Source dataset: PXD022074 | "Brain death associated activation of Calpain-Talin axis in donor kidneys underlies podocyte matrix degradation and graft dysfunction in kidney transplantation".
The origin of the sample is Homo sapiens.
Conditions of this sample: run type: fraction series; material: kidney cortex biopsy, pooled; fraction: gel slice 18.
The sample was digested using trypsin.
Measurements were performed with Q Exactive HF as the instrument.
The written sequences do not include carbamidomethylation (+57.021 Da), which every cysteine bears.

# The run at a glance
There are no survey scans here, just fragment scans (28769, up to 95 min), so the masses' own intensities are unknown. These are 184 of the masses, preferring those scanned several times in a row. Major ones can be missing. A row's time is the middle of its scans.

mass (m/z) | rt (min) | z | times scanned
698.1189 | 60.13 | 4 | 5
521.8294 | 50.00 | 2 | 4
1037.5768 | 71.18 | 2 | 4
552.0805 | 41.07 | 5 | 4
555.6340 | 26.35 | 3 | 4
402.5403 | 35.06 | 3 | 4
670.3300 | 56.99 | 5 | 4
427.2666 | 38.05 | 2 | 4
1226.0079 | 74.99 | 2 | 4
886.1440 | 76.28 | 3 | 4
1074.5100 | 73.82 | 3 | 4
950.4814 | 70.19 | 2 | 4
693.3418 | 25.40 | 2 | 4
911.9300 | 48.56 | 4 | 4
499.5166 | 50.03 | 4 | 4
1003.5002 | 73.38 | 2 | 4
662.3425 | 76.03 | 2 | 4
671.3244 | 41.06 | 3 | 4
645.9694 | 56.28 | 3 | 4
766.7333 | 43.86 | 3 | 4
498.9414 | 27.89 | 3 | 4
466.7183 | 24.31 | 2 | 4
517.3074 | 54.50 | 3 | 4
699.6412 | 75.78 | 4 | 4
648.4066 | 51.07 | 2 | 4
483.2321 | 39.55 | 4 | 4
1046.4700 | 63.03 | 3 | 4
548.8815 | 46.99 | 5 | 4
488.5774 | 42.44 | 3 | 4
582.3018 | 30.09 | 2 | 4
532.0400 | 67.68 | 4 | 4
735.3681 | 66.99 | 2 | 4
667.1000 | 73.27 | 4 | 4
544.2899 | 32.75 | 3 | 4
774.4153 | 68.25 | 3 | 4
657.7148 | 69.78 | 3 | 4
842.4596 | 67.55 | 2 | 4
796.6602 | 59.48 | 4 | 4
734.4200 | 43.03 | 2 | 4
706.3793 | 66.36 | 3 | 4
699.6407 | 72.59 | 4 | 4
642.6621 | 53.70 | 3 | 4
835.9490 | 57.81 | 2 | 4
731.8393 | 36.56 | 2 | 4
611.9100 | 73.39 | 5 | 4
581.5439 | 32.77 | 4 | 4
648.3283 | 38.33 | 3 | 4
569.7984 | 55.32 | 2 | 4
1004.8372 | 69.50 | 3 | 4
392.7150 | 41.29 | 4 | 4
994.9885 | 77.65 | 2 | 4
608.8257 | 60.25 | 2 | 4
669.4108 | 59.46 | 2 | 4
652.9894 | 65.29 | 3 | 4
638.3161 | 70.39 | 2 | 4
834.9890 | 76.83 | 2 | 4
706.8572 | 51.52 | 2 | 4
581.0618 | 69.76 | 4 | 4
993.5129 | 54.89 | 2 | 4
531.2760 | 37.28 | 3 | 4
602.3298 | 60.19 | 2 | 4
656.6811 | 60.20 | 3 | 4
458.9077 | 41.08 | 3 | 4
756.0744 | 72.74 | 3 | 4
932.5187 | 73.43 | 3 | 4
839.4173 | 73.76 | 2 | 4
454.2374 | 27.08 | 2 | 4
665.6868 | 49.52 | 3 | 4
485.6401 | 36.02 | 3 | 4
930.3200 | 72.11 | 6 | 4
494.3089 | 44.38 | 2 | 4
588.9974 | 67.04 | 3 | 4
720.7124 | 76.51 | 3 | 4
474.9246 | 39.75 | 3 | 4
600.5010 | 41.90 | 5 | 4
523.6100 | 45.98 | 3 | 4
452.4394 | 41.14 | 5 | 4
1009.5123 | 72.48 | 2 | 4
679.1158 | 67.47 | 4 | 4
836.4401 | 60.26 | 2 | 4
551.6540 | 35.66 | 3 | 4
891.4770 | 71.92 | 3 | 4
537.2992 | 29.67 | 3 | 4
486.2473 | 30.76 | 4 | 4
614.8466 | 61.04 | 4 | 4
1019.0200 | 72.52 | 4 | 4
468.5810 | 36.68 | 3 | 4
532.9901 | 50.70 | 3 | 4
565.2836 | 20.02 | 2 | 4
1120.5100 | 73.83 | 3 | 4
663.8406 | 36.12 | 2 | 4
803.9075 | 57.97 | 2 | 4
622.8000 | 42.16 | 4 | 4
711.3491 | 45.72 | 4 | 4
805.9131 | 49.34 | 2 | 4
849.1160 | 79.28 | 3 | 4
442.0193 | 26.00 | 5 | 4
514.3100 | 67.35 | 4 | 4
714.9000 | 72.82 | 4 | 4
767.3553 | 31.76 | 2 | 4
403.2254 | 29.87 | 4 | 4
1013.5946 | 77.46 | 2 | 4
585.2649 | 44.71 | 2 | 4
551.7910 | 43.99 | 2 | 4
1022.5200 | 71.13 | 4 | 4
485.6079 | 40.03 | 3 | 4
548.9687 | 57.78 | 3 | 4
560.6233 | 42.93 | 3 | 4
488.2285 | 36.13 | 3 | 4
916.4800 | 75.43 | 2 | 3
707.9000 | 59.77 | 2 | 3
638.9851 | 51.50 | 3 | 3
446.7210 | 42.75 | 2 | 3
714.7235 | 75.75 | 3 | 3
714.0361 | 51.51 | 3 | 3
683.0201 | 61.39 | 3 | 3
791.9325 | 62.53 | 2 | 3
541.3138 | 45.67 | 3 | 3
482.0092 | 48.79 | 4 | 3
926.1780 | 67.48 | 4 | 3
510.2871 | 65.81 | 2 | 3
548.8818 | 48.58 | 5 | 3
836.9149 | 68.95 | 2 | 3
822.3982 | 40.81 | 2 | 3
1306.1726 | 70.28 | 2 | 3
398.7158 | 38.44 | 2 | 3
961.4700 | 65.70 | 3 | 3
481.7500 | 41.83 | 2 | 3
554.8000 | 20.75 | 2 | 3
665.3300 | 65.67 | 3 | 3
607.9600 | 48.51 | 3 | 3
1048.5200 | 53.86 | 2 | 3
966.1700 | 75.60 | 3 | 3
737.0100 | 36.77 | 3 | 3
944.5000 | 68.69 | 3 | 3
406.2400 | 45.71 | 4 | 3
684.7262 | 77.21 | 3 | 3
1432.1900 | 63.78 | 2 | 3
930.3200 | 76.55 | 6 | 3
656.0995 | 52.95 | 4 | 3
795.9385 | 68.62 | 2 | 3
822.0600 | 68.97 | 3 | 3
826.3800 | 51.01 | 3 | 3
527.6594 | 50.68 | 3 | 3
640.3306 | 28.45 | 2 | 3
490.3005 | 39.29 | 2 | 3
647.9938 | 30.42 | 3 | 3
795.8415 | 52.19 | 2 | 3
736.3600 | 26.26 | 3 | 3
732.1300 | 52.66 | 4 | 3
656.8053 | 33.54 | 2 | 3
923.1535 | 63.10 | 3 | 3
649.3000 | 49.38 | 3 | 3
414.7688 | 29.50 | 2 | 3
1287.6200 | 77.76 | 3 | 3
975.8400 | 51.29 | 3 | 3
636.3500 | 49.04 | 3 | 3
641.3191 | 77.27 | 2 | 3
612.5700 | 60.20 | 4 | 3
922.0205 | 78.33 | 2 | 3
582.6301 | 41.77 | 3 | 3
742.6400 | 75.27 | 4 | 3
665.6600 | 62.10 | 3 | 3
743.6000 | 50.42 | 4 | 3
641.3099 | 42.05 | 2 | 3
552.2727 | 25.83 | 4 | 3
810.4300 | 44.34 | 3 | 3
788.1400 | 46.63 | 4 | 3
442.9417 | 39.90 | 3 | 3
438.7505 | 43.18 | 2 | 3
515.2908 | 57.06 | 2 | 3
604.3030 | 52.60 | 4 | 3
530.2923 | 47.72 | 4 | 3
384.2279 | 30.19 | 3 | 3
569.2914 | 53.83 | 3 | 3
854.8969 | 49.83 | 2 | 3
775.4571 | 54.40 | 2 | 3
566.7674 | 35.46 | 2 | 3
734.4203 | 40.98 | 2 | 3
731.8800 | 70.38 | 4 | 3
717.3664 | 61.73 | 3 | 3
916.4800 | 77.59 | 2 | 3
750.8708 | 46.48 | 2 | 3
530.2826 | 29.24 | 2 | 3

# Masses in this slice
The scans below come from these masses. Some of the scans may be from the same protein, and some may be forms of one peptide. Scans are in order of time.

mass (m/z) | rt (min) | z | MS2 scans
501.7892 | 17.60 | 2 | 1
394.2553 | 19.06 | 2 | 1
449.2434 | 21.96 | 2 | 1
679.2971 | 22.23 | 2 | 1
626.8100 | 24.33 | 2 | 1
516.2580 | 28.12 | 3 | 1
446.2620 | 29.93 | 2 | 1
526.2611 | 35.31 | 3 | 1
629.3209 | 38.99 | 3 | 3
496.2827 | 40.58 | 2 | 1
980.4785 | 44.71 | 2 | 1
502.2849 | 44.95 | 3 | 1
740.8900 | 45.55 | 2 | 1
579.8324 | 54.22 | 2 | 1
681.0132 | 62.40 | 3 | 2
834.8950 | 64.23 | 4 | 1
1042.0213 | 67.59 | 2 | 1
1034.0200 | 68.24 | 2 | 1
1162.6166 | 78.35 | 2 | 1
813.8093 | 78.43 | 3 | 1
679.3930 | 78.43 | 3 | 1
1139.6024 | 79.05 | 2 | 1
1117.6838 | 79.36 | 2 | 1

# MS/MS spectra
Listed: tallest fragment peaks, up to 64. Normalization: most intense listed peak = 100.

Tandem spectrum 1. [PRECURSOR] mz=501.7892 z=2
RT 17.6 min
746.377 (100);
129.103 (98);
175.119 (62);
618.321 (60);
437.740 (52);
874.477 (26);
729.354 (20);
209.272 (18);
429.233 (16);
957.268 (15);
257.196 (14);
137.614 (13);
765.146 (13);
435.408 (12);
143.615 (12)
Suggested sequence: KKQGTDAVR - very strong
Peak labels: 175.119 = y1; 257.196 = b2; 429.233 = y8-NH3²⁺; 437.740 = y8²⁺; 618.321 = y6; 729.354 = y7-NH3; 746.377 = y7; 874.477 = y8

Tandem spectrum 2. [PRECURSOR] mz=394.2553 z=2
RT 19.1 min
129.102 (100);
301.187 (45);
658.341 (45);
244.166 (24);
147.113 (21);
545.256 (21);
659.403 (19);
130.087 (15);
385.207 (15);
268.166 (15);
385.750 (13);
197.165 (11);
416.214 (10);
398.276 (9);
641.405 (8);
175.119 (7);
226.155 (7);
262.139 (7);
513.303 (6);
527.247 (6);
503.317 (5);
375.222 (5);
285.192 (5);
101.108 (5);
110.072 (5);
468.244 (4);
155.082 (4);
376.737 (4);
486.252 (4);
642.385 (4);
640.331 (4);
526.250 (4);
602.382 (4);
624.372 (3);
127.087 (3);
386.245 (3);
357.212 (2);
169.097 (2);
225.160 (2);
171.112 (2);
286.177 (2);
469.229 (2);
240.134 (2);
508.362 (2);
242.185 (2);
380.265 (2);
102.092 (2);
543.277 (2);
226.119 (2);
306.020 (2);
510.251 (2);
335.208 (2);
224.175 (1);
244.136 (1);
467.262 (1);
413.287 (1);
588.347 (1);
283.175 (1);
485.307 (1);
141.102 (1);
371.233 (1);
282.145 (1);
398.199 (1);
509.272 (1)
Suggested sequence: KGVKIDK - very strong
Peak labels: 101.108 = a1; 129.102 = y1-H2O; 130.087 = y1-NH3; 147.113 = y1; 169.097 = b2-NH3; 262.139 = y2; 268.166 = b3-NH3; 285.192 = b3; 357.212 = y3-H2O; 375.222 = y3; 398.276 = internal GVKI; 413.287 = b4; 485.307 = y4-H2O; 503.317 = y4; 508.362 = b5-H2O; 602.382 = y5; 624.372 = b6-NH3; 641.405 = b6; 642.385 = y6-NH3; 659.403 = y6

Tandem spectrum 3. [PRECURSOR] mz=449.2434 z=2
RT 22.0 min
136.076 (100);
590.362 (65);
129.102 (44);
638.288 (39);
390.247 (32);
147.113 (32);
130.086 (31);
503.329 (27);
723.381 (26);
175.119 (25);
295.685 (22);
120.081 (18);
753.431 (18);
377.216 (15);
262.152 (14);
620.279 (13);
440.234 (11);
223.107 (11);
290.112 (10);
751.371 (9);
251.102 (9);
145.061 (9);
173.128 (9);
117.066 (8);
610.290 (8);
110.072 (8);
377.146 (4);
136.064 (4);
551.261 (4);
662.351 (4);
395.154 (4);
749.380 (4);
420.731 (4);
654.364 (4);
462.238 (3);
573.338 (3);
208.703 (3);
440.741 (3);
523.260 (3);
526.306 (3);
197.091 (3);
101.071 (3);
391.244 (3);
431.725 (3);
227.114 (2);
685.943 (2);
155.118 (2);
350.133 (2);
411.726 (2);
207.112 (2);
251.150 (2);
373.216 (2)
Suggested sequence: GSYSIKSR - very strong
Peak labels: 117.066 = a2; 136.076 = imm Y; 145.061 = b2; 175.119 = y1; 223.107 = internal SY-CO; 251.102 = internal SY; 262.152 = y2; 290.112 = b3-H2O; 295.685 = y5²⁺; 373.216 = y3-NH3; 377.146 = b4-H2O; 377.216 = y6²⁺; 390.247 = y3; 395.154 = b4; 411.726 = y7-H2O²⁺; 420.731 = y7²⁺; 440.234 = precursor-H2O²⁺; 503.329 = y4; 573.338 = y5-NH3; 590.362 = y5; 753.431 = y6

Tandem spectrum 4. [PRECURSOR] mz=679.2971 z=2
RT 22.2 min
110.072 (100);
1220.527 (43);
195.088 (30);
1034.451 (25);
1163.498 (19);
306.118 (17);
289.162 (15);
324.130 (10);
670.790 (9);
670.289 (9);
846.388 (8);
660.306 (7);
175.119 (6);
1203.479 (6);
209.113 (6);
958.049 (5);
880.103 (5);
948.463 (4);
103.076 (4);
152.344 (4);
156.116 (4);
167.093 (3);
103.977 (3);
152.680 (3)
Suggested sequence: HGESTWNQENR - very strong
Peak labels: 110.072 = imm H; 167.093 = a2; 175.119 = y1; 195.088 = b2; 289.162 = y2; 306.118 = b3-H2O; 324.130 = b3; 660.306 = y5; 670.289 = precursor-H2O²⁺; 670.790 = precursor-NH3²⁺; 846.388 = y6; 1034.451 = y8; 1163.498 = y9; 1220.527 = y10

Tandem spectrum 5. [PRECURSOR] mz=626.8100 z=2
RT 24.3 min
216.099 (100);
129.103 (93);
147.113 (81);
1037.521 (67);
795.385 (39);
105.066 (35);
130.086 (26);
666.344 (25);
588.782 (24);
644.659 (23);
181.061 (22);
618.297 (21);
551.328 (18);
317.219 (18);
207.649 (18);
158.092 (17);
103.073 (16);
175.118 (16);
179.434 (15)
Suggested sequence: SQNKEDYAGLK - very strong
Peak labels: 129.103 = y1-H2O; 130.086 = y1-NH3; 147.113 = y1; 216.099 = b2; 317.219 = y3; 551.328 = y5; 618.297 = precursor-NH3²⁺; 666.344 = y6; 795.385 = y7; 1037.521 = y9

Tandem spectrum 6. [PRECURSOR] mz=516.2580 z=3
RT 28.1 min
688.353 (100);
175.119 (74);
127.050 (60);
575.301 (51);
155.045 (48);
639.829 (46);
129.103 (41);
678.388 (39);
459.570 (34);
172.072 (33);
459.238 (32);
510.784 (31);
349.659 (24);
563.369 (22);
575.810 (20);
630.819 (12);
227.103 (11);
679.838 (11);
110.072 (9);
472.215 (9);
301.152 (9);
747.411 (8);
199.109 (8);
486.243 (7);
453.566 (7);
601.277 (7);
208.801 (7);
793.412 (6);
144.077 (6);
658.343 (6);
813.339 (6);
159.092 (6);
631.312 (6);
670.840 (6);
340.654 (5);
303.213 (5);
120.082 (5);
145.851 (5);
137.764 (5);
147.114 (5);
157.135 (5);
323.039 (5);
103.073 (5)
Suggested sequence: GNPEEARN[Deamidated]DFLKR - very strong
Peak labels: 120.082 = imm F; 144.077 = a2; 155.045 = b2-NH3; 172.072 = b2; 175.119 = y1; 199.109 = internal PE-CO; 227.103 = internal PE; 303.213 = y2; 459.238 = y11³⁺; 459.570 = y11³⁺ 13C; 472.215 = internal EARN[Deamidated]; 510.784 = y8²⁺; 563.369 = y4; 575.301 = y9²⁺; 630.819 = y10-H2O²⁺; 631.312 = y10-NH3²⁺; 639.829 = y10²⁺; 678.388 = y5; 679.838 = y11-NH3²⁺; 688.353 = y11²⁺; 793.412 = y6

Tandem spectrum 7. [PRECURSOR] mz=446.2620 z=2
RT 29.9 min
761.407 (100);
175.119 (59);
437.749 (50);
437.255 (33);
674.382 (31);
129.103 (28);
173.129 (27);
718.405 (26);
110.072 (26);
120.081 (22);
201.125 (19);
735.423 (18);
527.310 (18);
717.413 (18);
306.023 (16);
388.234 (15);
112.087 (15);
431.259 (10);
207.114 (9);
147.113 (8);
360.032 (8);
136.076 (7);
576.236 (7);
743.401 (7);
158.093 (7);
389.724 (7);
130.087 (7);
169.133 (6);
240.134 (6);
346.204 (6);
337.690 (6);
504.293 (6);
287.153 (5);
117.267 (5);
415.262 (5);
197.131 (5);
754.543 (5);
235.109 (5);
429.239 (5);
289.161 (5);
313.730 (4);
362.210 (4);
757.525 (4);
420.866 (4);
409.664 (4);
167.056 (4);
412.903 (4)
Suggested sequence: ISFRVNR - moderate
Peak labels: 112.087 = imm R-NH3; 120.081 = imm F; 158.093 = y1-NH3; 173.129 = a2; 175.119 = y1; 201.125 = b2; 207.114 = internal SF-CO; 235.109 = internal SF; 289.161 = y2; 337.690 = y5-NH3²⁺; 346.204 = y5²⁺; 388.234 = y3; 389.724 = y6²⁺; 437.255 = precursor-H2O²⁺; 437.749 = precursor-NH3²⁺; 504.293 = b4; 527.310 = y4-NH3; 674.382 = y5-NH3; 717.413 = b6; 761.407 = y6-NH3

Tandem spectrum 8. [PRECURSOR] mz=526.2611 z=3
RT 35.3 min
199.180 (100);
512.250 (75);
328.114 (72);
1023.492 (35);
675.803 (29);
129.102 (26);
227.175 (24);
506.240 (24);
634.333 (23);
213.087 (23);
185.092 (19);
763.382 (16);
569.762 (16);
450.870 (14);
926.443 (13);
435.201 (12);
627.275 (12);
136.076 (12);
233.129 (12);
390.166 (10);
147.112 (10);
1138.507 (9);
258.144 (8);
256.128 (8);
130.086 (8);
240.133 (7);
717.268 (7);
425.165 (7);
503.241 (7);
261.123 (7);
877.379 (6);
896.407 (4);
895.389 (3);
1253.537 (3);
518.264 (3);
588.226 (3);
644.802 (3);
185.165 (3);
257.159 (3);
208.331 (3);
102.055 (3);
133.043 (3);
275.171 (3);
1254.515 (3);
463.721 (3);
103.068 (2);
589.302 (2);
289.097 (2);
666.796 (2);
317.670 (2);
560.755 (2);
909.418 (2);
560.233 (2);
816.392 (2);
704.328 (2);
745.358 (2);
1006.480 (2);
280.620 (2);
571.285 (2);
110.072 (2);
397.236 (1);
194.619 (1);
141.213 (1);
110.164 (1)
Suggested sequence: LLPDDPYEKACQK - very strong
Peak labels: 102.055 = imm E; 129.102 = y1-H2O; 130.086 = y1-NH3; 133.043 = imm C(cam); 136.076 = imm Y; 147.112 = y1; 185.092 = internal PD-CO; 199.180 = a2; 213.087 = internal PD; 227.175 = b2; 233.129 = internal PY-CO; 257.159 = y2-H2O; 258.144 = y2-NH3; 261.123 = internal PY; 275.171 = y2; 289.097 = internal CQ; 317.670 = y5²⁺; 328.114 = internal PDD; 390.166 = internal PYE; 425.165 = internal PDDP; 435.201 = y3; 450.870 = y11³⁺; 463.721 = y7²⁺; 503.241 = y8-H2O²⁺; 506.240 = y4; 512.250 = y8²⁺; 518.264 = internal PYEK; 560.755 = y9-H2O²⁺; 569.762 = y9²⁺; 588.226 = internal PDDPY; 627.275 = y10²⁺; 634.333 = y5; 666.796 = y11-H2O²⁺; 675.803 = y11²⁺; 717.268 = internal PDDPYE; 745.358 = y6-H2O; 763.382 = y6; 909.418 = y7-NH3; 926.443 = y7; 1023.492 = y8; 1138.507 = y9; 1253.537 = y10

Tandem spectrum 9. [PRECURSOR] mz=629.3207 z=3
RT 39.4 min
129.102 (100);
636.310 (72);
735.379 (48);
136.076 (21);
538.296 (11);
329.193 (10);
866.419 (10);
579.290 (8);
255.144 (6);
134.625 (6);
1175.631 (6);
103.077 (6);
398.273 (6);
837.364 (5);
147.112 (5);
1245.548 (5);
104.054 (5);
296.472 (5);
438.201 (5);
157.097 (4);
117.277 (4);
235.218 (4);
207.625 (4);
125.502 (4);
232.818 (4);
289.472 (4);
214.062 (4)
Suggested sequence: GVKIDKTDYMVGSYGPR - very strong
Peak labels: 104.054 = imm M; 129.102 = a2; 136.076 = imm Y; 157.097 = b2; 255.144 = y2-NH3; 329.193 = y3; 398.273 = b4; 579.290 = y5; 636.310 = y6; 735.379 = y7; 866.419 = y8; 1245.548 = y11

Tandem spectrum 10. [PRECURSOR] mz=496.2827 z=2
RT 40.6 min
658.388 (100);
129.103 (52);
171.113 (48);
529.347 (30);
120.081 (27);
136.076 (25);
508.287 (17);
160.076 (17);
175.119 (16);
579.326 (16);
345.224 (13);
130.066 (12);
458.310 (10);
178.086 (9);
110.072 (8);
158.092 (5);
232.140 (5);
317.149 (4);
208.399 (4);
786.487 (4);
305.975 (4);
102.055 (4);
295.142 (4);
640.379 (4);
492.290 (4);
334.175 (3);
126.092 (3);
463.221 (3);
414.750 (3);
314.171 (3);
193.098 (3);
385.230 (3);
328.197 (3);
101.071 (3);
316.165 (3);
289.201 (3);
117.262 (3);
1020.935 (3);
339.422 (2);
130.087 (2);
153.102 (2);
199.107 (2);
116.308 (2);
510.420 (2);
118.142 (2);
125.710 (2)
Suggested sequence: [Acetyl]-YKEALLGR - strong
Peak labels: 102.055 = imm E; 136.076 = imm Y; 158.092 = y1-NH3; 171.113 = internal LG; 175.119 = y1; 178.086 = a1; 232.140 = y2; 314.171 = internal EAL; 316.165 = b2-H2O; 317.149 = b2-NH3; 328.197 = y3-NH3; 334.175 = b2; 345.224 = y3; 385.230 = y7-NH3²⁺; 458.310 = y4; 463.221 = b3; 529.347 = y5; 640.379 = y6-H2O; 658.388 = y6; 786.487 = y7

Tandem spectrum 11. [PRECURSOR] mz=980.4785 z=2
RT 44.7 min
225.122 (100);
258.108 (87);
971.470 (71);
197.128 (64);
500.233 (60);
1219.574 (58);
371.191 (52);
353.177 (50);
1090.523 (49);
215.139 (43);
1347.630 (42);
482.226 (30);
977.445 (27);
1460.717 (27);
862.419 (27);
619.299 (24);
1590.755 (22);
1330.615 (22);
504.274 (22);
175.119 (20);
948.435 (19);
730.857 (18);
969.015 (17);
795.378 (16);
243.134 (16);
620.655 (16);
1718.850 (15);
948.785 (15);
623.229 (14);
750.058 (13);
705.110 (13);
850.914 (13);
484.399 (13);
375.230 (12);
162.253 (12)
Suggested sequence: [Acetyl]-SIQEIQELDKDDESLR - strong
Peak labels: 175.119 = y1; 215.139 = a2; 225.122 = b2-H2O; 243.134 = b2; 258.108 = internal QE; 353.177 = b3-H2O; 371.191 = b3; 375.230 = y3; 482.226 = b4-H2O; 500.233 = b4; 504.274 = y4; 619.299 = y5; 730.857 = y12²⁺; 795.378 = y13²⁺; 862.419 = y7; 971.470 = precursor-H2O²⁺; 977.445 = y8; 1090.523 = y9; 1219.574 = y10; 1330.615 = y11-NH3; 1347.630 = y11; 1460.717 = y12

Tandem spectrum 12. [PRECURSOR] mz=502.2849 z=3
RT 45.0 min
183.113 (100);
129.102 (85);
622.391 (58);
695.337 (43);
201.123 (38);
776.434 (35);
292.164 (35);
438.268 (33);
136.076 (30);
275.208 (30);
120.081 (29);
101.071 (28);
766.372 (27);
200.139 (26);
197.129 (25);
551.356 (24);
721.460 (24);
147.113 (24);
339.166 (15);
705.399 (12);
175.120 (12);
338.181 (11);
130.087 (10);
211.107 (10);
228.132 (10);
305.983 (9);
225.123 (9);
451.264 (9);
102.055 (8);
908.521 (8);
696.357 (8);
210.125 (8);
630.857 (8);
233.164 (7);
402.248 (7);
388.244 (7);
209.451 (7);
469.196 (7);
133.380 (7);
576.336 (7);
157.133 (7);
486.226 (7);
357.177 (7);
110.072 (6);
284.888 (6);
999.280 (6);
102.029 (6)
Suggested sequence: QVQLEDAVALYKK - very strong
Peak labels: 101.071 = a1; 102.055 = imm E; 129.102 = y1-H2O; 130.087 = y1-NH3; 136.076 = imm Y; 147.113 = y1; 200.139 = a2; 210.125 = b2-H2O; 211.107 = b2-NH3; 228.132 = b2; 275.208 = y2; 292.164 = internal YK; 338.181 = b3-H2O; 339.166 = b3-NH3; 357.177 = internal DAVA; 438.268 = y3; 451.264 = b4-H2O; 551.356 = y4; 622.391 = y5; 695.337 = b6-H2O; 721.460 = y6; 766.372 = b7-H2O

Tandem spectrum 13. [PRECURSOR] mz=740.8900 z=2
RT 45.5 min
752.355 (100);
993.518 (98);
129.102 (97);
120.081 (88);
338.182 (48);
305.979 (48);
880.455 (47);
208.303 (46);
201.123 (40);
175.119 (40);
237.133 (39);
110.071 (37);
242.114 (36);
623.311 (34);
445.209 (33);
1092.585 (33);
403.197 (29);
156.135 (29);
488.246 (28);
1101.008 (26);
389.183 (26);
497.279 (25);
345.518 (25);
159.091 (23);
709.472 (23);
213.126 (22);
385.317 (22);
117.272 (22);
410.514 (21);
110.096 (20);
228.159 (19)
Suggested sequence: [Delta:H(2)C(2)]-QSFVLKEGVEYR - strong
Peak labels: 120.081 = imm F; 175.119 = y1; 242.114 = b2; 338.182 = y2; 389.183 = b3; 488.246 = b4; 497.279 = y8²⁺; 623.311 = y5; 752.355 = y6; 880.455 = y7; 993.518 = y8; 1092.585 = y9

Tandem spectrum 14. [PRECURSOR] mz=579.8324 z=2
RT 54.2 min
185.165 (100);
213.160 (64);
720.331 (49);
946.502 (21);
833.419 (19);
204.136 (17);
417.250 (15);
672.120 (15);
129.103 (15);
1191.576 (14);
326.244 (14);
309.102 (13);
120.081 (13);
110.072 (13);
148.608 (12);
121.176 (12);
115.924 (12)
Suggested sequence: IVLLGDMNVGK - very strong
Peak labels: 129.103 = y1-H2O; 185.165 = a2; 204.136 = y2; 213.160 = b2; 326.244 = b3; 417.250 = y4; 720.331 = y7; 833.419 = y8; 946.502 = y9

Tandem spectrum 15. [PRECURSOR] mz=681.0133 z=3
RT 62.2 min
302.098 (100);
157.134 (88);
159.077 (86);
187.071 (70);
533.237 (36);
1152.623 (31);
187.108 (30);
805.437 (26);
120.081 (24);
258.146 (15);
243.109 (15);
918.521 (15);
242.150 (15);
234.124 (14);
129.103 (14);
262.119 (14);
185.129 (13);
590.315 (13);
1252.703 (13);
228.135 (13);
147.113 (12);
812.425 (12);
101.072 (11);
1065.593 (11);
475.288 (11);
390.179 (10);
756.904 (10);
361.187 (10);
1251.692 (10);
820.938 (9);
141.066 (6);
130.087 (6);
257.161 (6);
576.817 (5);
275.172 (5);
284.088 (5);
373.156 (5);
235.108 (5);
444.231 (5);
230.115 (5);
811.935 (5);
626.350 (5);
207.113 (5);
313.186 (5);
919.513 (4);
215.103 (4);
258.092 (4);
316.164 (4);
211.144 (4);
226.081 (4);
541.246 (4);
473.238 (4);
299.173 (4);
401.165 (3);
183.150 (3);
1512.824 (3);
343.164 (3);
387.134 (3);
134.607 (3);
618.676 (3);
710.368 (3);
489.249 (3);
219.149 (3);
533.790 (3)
Suggested sequence: DADVQNFVSFISKDSIQK - very strong
Peak labels: 101.072 = imm Q; 120.081 = imm F; 129.103 = y1-H2O; 130.087 = y1-NH3; 147.113 = y1; 159.077 = a2; 187.071 = b2; 187.108 = internal VS; 207.113 = internal SF-CO; 215.103 = internal DV; 228.135 = internal VQ; 234.124 = internal NF-CO; 235.108 = internal SF; 242.150 = internal IQ; 243.109 = internal QN; 257.161 = y2-H2O; 258.146 = y2-NH3; 262.119 = internal NF; 275.172 = y2; 284.088 = b3-H2O; 302.098 = b3; 343.164 = internal DVQ; 361.187 = internal NFV; 390.179 = internal QNF; 401.165 = b4; 475.288 = y4; 489.249 = internal VQNF; 576.817 = y10²⁺; 590.315 = y5; 626.350 = y11²⁺; 756.904 = y13²⁺; 805.437 = y7; 811.935 = y14-H2O²⁺; 812.425 = y14-NH3²⁺; 820.938 = y14²⁺; 918.521 = y8; 1065.593 = y9; 1152.623 = y10; 1251.692 = y11; 1252.703 = y11 13C; 1512.824 = y13

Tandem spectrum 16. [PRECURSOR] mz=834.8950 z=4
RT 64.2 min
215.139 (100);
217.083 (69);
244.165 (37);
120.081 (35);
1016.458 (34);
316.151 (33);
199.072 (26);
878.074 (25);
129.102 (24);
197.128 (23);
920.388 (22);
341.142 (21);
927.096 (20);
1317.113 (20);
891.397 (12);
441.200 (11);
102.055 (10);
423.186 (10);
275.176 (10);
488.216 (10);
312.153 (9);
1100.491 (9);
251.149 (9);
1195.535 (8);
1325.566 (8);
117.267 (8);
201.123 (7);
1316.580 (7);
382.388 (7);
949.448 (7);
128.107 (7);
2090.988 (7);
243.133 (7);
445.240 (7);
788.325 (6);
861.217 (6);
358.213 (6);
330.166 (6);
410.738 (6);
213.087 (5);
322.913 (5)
Suggested sequence: EISEVFPDQFIHLGGDEVEFKCWESNPK - strong
Peak labels: 102.055 = a1; 120.081 = imm F; 129.102 = y1-H2O; 199.072 = internal SE-H2O; 201.123 = internal IS; 213.087 = internal PD; 215.139 = a2; 217.083 = internal SE; 243.133 = b2; 244.165 = y2; 251.149 = internal IH; 312.153 = b3-H2O; 316.151 = internal SEV; 330.166 = b3; 341.142 = internal PDQ; 358.213 = y3; 441.200 = b4-H2O; 445.240 = y4; 488.216 = internal FPDQ; 878.074 = y22³⁺; 891.397 = y15²⁺; 920.388 = y7; 927.096 = y23³⁺; 1016.458 = y17²⁺

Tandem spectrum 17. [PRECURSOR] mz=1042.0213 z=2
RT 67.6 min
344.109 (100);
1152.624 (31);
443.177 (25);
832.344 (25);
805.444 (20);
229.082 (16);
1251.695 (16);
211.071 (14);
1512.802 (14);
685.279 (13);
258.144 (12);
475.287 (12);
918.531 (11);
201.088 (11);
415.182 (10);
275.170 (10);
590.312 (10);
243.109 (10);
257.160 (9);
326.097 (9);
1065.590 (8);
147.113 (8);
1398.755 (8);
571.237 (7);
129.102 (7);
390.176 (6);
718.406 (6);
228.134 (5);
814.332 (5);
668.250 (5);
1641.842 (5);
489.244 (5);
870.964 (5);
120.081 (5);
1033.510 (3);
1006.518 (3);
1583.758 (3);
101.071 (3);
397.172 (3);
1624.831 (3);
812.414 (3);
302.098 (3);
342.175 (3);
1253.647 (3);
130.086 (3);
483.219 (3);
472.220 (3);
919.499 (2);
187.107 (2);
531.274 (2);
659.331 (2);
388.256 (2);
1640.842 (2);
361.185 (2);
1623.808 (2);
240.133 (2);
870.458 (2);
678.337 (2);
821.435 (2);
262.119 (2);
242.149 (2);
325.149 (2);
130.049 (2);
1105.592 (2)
Relative to scan 15, this peptide measures about 42.01 Da heavier. The peaks in common include scan 15's y4, y5, y7, y8, y9, y10, y11 and y13. Shifted by that mass: scan 15's b2 to 229.082, b3 to 344.109, b4 to 443.177.
Suggested sequence: [Acetyl]-DADVQNFVSFISKDSIQK - strong
Peak labels: 101.071 = imm Q; 120.081 = imm F; 129.102 = y1-H2O; 130.049 = a1; 130.086 = y1-NH3; 147.113 = y1; 187.107 = internal VS; 201.088 = a2; 211.071 = b2-H2O; 228.134 = internal VQ; 229.082 = b2; 242.149 = internal IQ; 243.109 = internal QN; 257.160 = y2-H2O; 258.144 = y2-NH3; 262.119 = internal NF; 275.170 = y2; 326.097 = b3-H2O; 342.175 = internal VQN; 344.109 = b3; 361.185 = internal NFV; 388.256 = y3; 390.176 = internal QNF; 415.182 = a4; 443.177 = b4; 475.287 = y4; 489.244 = internal VQNF; 571.237 = b5; 590.312 = y5; 668.250 = b6-NH3; 685.279 = b6; 718.406 = y6; 805.444 = y7; 812.414 = y14-NH3²⁺; 814.332 = b7-H2O; 832.344 = b7; 870.458 = y15²⁺; 918.531 = y8; 1033.510 = precursor-NH3²⁺; 1065.590 = y9; 1152.624 = y10; 1251.695 = y11; 1398.755 = y12; 1512.802 = y13; 1623.808 = y14-NH3; 1640.842 = y14

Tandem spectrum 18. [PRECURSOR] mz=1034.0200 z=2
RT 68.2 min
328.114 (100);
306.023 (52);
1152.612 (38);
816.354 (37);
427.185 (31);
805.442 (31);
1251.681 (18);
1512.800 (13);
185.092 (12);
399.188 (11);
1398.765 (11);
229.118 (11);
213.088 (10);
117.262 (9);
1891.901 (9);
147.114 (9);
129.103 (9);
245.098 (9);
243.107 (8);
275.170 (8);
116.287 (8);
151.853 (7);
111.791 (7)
Against scan 15, this peptide measures about 26.01 Da heavier. Shared peaks include scan 15's y1, y2, y7, y10, y11 and y13. Moved by the same mass: that scan's b3 to 328.114.
Suggested sequence: [Delta:H(2)C(2)]-DADVQNFVSFISKDSIQK - strong
Peak labels: 129.103 = y1-H2O; 147.114 = y1; 185.092 = a2; 213.088 = b2; 243.107 = internal QN; 275.170 = y2; 328.114 = b3; 399.188 = a4; 427.185 = b4; 805.442 = y7; 816.354 = b7; 1152.612 = y10; 1251.681 = y11; 1398.765 = y12; 1512.800 = y13

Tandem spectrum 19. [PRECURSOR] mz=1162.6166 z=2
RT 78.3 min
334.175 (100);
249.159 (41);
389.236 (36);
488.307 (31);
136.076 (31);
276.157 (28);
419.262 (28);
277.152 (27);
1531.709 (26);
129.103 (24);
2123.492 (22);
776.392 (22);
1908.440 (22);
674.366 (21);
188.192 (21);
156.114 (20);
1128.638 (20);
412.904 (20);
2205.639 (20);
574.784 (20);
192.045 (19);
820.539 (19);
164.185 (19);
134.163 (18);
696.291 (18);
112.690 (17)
Suggested sequence: LYGIQAFCKDLLEVADVLEK - strong
Peak labels: 136.076 = imm Y; 249.159 = a2; 276.157 = y2; 277.152 = b2; 334.175 = b3; 389.236 = y3; 488.307 = y4; 674.366 = y6; 776.392 = b13²⁺; 1128.638 = y10

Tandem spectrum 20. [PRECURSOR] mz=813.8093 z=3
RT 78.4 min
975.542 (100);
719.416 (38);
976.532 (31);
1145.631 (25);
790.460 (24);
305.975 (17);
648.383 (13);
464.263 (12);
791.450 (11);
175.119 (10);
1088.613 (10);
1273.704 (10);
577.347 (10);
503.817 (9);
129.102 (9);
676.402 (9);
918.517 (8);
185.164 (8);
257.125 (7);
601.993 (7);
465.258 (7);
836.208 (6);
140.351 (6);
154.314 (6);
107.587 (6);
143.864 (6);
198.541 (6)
Suggested sequence: LDGKVIILTAAAQGIGQAAALAFAR - strong
Peak labels: 175.119 = y1; 257.125 = internal AQG; 464.263 = y4; 503.817 = b10-H2O²⁺; 577.347 = y5; 648.383 = y6; 676.402 = b14²⁺; 719.416 = y7; 790.460 = y8; 918.517 = y9; 975.542 = y10; 1088.613 = y11; 1145.631 = y12; 1273.704 = y13

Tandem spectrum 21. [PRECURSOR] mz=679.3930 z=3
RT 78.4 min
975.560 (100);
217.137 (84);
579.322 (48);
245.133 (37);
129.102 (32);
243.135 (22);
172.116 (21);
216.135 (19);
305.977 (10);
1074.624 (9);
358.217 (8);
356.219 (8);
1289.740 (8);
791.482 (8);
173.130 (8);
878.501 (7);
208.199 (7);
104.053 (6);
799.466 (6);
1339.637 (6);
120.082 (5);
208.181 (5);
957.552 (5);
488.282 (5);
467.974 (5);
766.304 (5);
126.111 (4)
Suggested sequence: MILELFSKVPSLVGSFIR - strong
Peak labels: 104.053 = imm M; 120.082 = imm F; 216.135 = internal SK; 217.137 = a2; 243.135 = internal LE; 245.133 = b2; 356.219 = internal ILE; 358.217 = b3; 488.282 = y9²⁺; 579.322 = y5; 791.482 = y7; 878.501 = y8; 957.552 = y9-H2O; 975.560 = y9; 1074.624 = y10; 1289.740 = y12

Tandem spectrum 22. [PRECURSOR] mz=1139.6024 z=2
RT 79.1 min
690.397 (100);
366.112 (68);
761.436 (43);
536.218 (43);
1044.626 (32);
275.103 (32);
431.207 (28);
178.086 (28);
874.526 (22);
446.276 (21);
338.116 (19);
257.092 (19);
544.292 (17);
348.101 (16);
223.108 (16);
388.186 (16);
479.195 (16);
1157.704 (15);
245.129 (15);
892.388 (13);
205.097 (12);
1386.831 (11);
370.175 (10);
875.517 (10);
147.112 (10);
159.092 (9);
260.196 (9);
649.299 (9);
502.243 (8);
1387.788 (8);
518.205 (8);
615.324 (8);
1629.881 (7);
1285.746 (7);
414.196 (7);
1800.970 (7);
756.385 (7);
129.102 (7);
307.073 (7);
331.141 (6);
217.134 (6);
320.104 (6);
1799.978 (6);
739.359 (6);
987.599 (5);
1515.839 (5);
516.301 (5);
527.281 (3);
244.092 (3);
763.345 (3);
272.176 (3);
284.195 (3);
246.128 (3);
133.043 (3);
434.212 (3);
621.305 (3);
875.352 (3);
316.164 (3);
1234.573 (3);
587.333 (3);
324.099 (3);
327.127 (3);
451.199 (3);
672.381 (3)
Suggested sequence: [Acetyl]-YCIGLNETQLGIIAPFWLK - strong
Peak labels: 129.102 = y1-H2O; 133.043 = imm C(cam); 147.112 = y1; 159.092 = imm W; 178.086 = a1; 217.134 = internal PF-CO; 244.092 = internal NE; 245.129 = internal PF; 260.196 = y2; 284.195 = internal IGL; 316.164 = internal APF; 331.141 = internal CIG; 338.116 = a2; 348.101 = b2-H2O; 366.112 = b2; 414.196 = internal GLNE; 431.207 = internal PFW; 446.276 = y3; 451.199 = a3; 479.195 = b3; 502.243 = internal APFW; 518.205 = b4-H2O; 536.218 = b4; 544.292 = internal PFWL; 621.305 = a5; 649.299 = b5; 690.397 = y5; 761.436 = y6; 763.345 = b6; 874.526 = y7; 875.352 = b7-NH3; 892.388 = b7; 987.599 = y8; 1044.626 = y9; 1157.704 = y10; 1234.573 = b10; 1285.746 = y11; 1386.831 = y12; 1515.839 = y13; 1629.881 = y14; 1799.978 = y16; 1800.970 = y16 13C

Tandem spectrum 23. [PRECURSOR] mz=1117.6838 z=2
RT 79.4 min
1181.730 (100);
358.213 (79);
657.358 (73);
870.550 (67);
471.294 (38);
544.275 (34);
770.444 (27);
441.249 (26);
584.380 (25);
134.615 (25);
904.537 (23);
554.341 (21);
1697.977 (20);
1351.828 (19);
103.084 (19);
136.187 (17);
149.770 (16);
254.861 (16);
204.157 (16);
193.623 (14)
Suggested sequence: ADPLFLLIGLPTIPVMLILGK - strong
Peak labels: 358.213 = internal PLF; 441.249 = internal IPVM; 471.294 = internal PLFL; 544.275 = b5; 584.380 = internal PLFLL; 657.358 = b6; 770.444 = b7; 870.550 = y8; 1181.730 = y11; 1351.828 = y13

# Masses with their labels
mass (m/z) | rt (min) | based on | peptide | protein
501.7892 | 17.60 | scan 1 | KKQGTDAVR | OSTF1
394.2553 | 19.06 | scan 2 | KGVKIDK | ARHGDIA
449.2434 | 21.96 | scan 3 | GSYSIKSR | ARHGDIA
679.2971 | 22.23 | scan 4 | HGESTWNQENR | PGAM2
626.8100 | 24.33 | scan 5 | SQNKEDYAGLK | GSTO1
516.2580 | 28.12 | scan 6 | GNPEEARN[Deamidated]DFLKR | BDH2
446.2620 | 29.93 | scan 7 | ISFRVNR (uncertain) | ARHGDIA, if the peptide is right
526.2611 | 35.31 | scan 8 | LLPDDPYEKACQK | GSTO1
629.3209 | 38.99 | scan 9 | GVKIDKTDYMVGSYGPR | ARHGDIA
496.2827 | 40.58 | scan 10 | [Acetyl]-YKEALLGR | ARHGDIA
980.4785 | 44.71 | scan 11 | [Acetyl]-SIQEIQELDKDDESLR | ARHGDIA
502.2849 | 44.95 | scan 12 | QVQLEDAVALYKK | RAB20
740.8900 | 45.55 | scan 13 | [Delta:H(2)C(2)]-QSFVLKEGVEYR | ARHGDIA
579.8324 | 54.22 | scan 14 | IVLLGDMNVGK | RAB20
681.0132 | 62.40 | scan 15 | DADVQNFVSFISKDSIQK | ECI1
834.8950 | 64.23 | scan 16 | EISEVFPDQFIHLGGDEVEFKCWESNPK | HEXB
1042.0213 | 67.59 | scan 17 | [Acetyl]-DADVQNFVSFISKDSIQK | ECI1
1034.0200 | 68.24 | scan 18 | [Delta:H(2)C(2)]-DADVQNFVSFISKDSIQK | ECI1
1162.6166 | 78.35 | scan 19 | LYGIQAFCKDLLEVADVLEK | GRPEL1
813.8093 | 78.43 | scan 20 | LDGKVIILTAAAQGIGQAAALAFAR | BDH2
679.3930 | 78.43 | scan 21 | MILELFSKVPSLVGSFIR | GSTO1
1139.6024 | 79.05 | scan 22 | [Acetyl]-YCIGLNETQLGIIAPFWLK | ECI1
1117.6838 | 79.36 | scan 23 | ADPLFLLIGLPTIPVMLILGK | MARCHF5

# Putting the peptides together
- Scans 2, 3, 9, 10, 11 and 13: 6 peptides of Rho GDP-dissociation inhibitor 1 (ARHGDIA, P52565). These scans cover residues 34-49, 51-58, 100-111, 135-152 and 173-180 of its 204 residues. Scan 7 may belong here too.
- Scans 5, 8 and 21: 3 peptides of Glutathione S-transferase omega-1 (GSTO1, P78417). These scans cover residues 102-143 of its 241 residues.
- Scans 6 and 20: 2 peptides of Dehydrogenase/reductase SDR family member 6 (BDH2, Q9BUT1). These scans cover residues 4-28 and 193-205 of its 245 residues.
- Scans 12 and 14: 2 peptides of Ras-related protein Rab-20 (RAB20, Q9NX57). These scans cover residues 8-18 and 148-160 of its 234 residues.
- Scans 15, 17, 18 and 22: 2 peptides of Enoyl-CoA delta isomerase 1, mitochondrial (ECI1, P42126). These scans cover residues 172-190 and 271-288 of its 302 residues.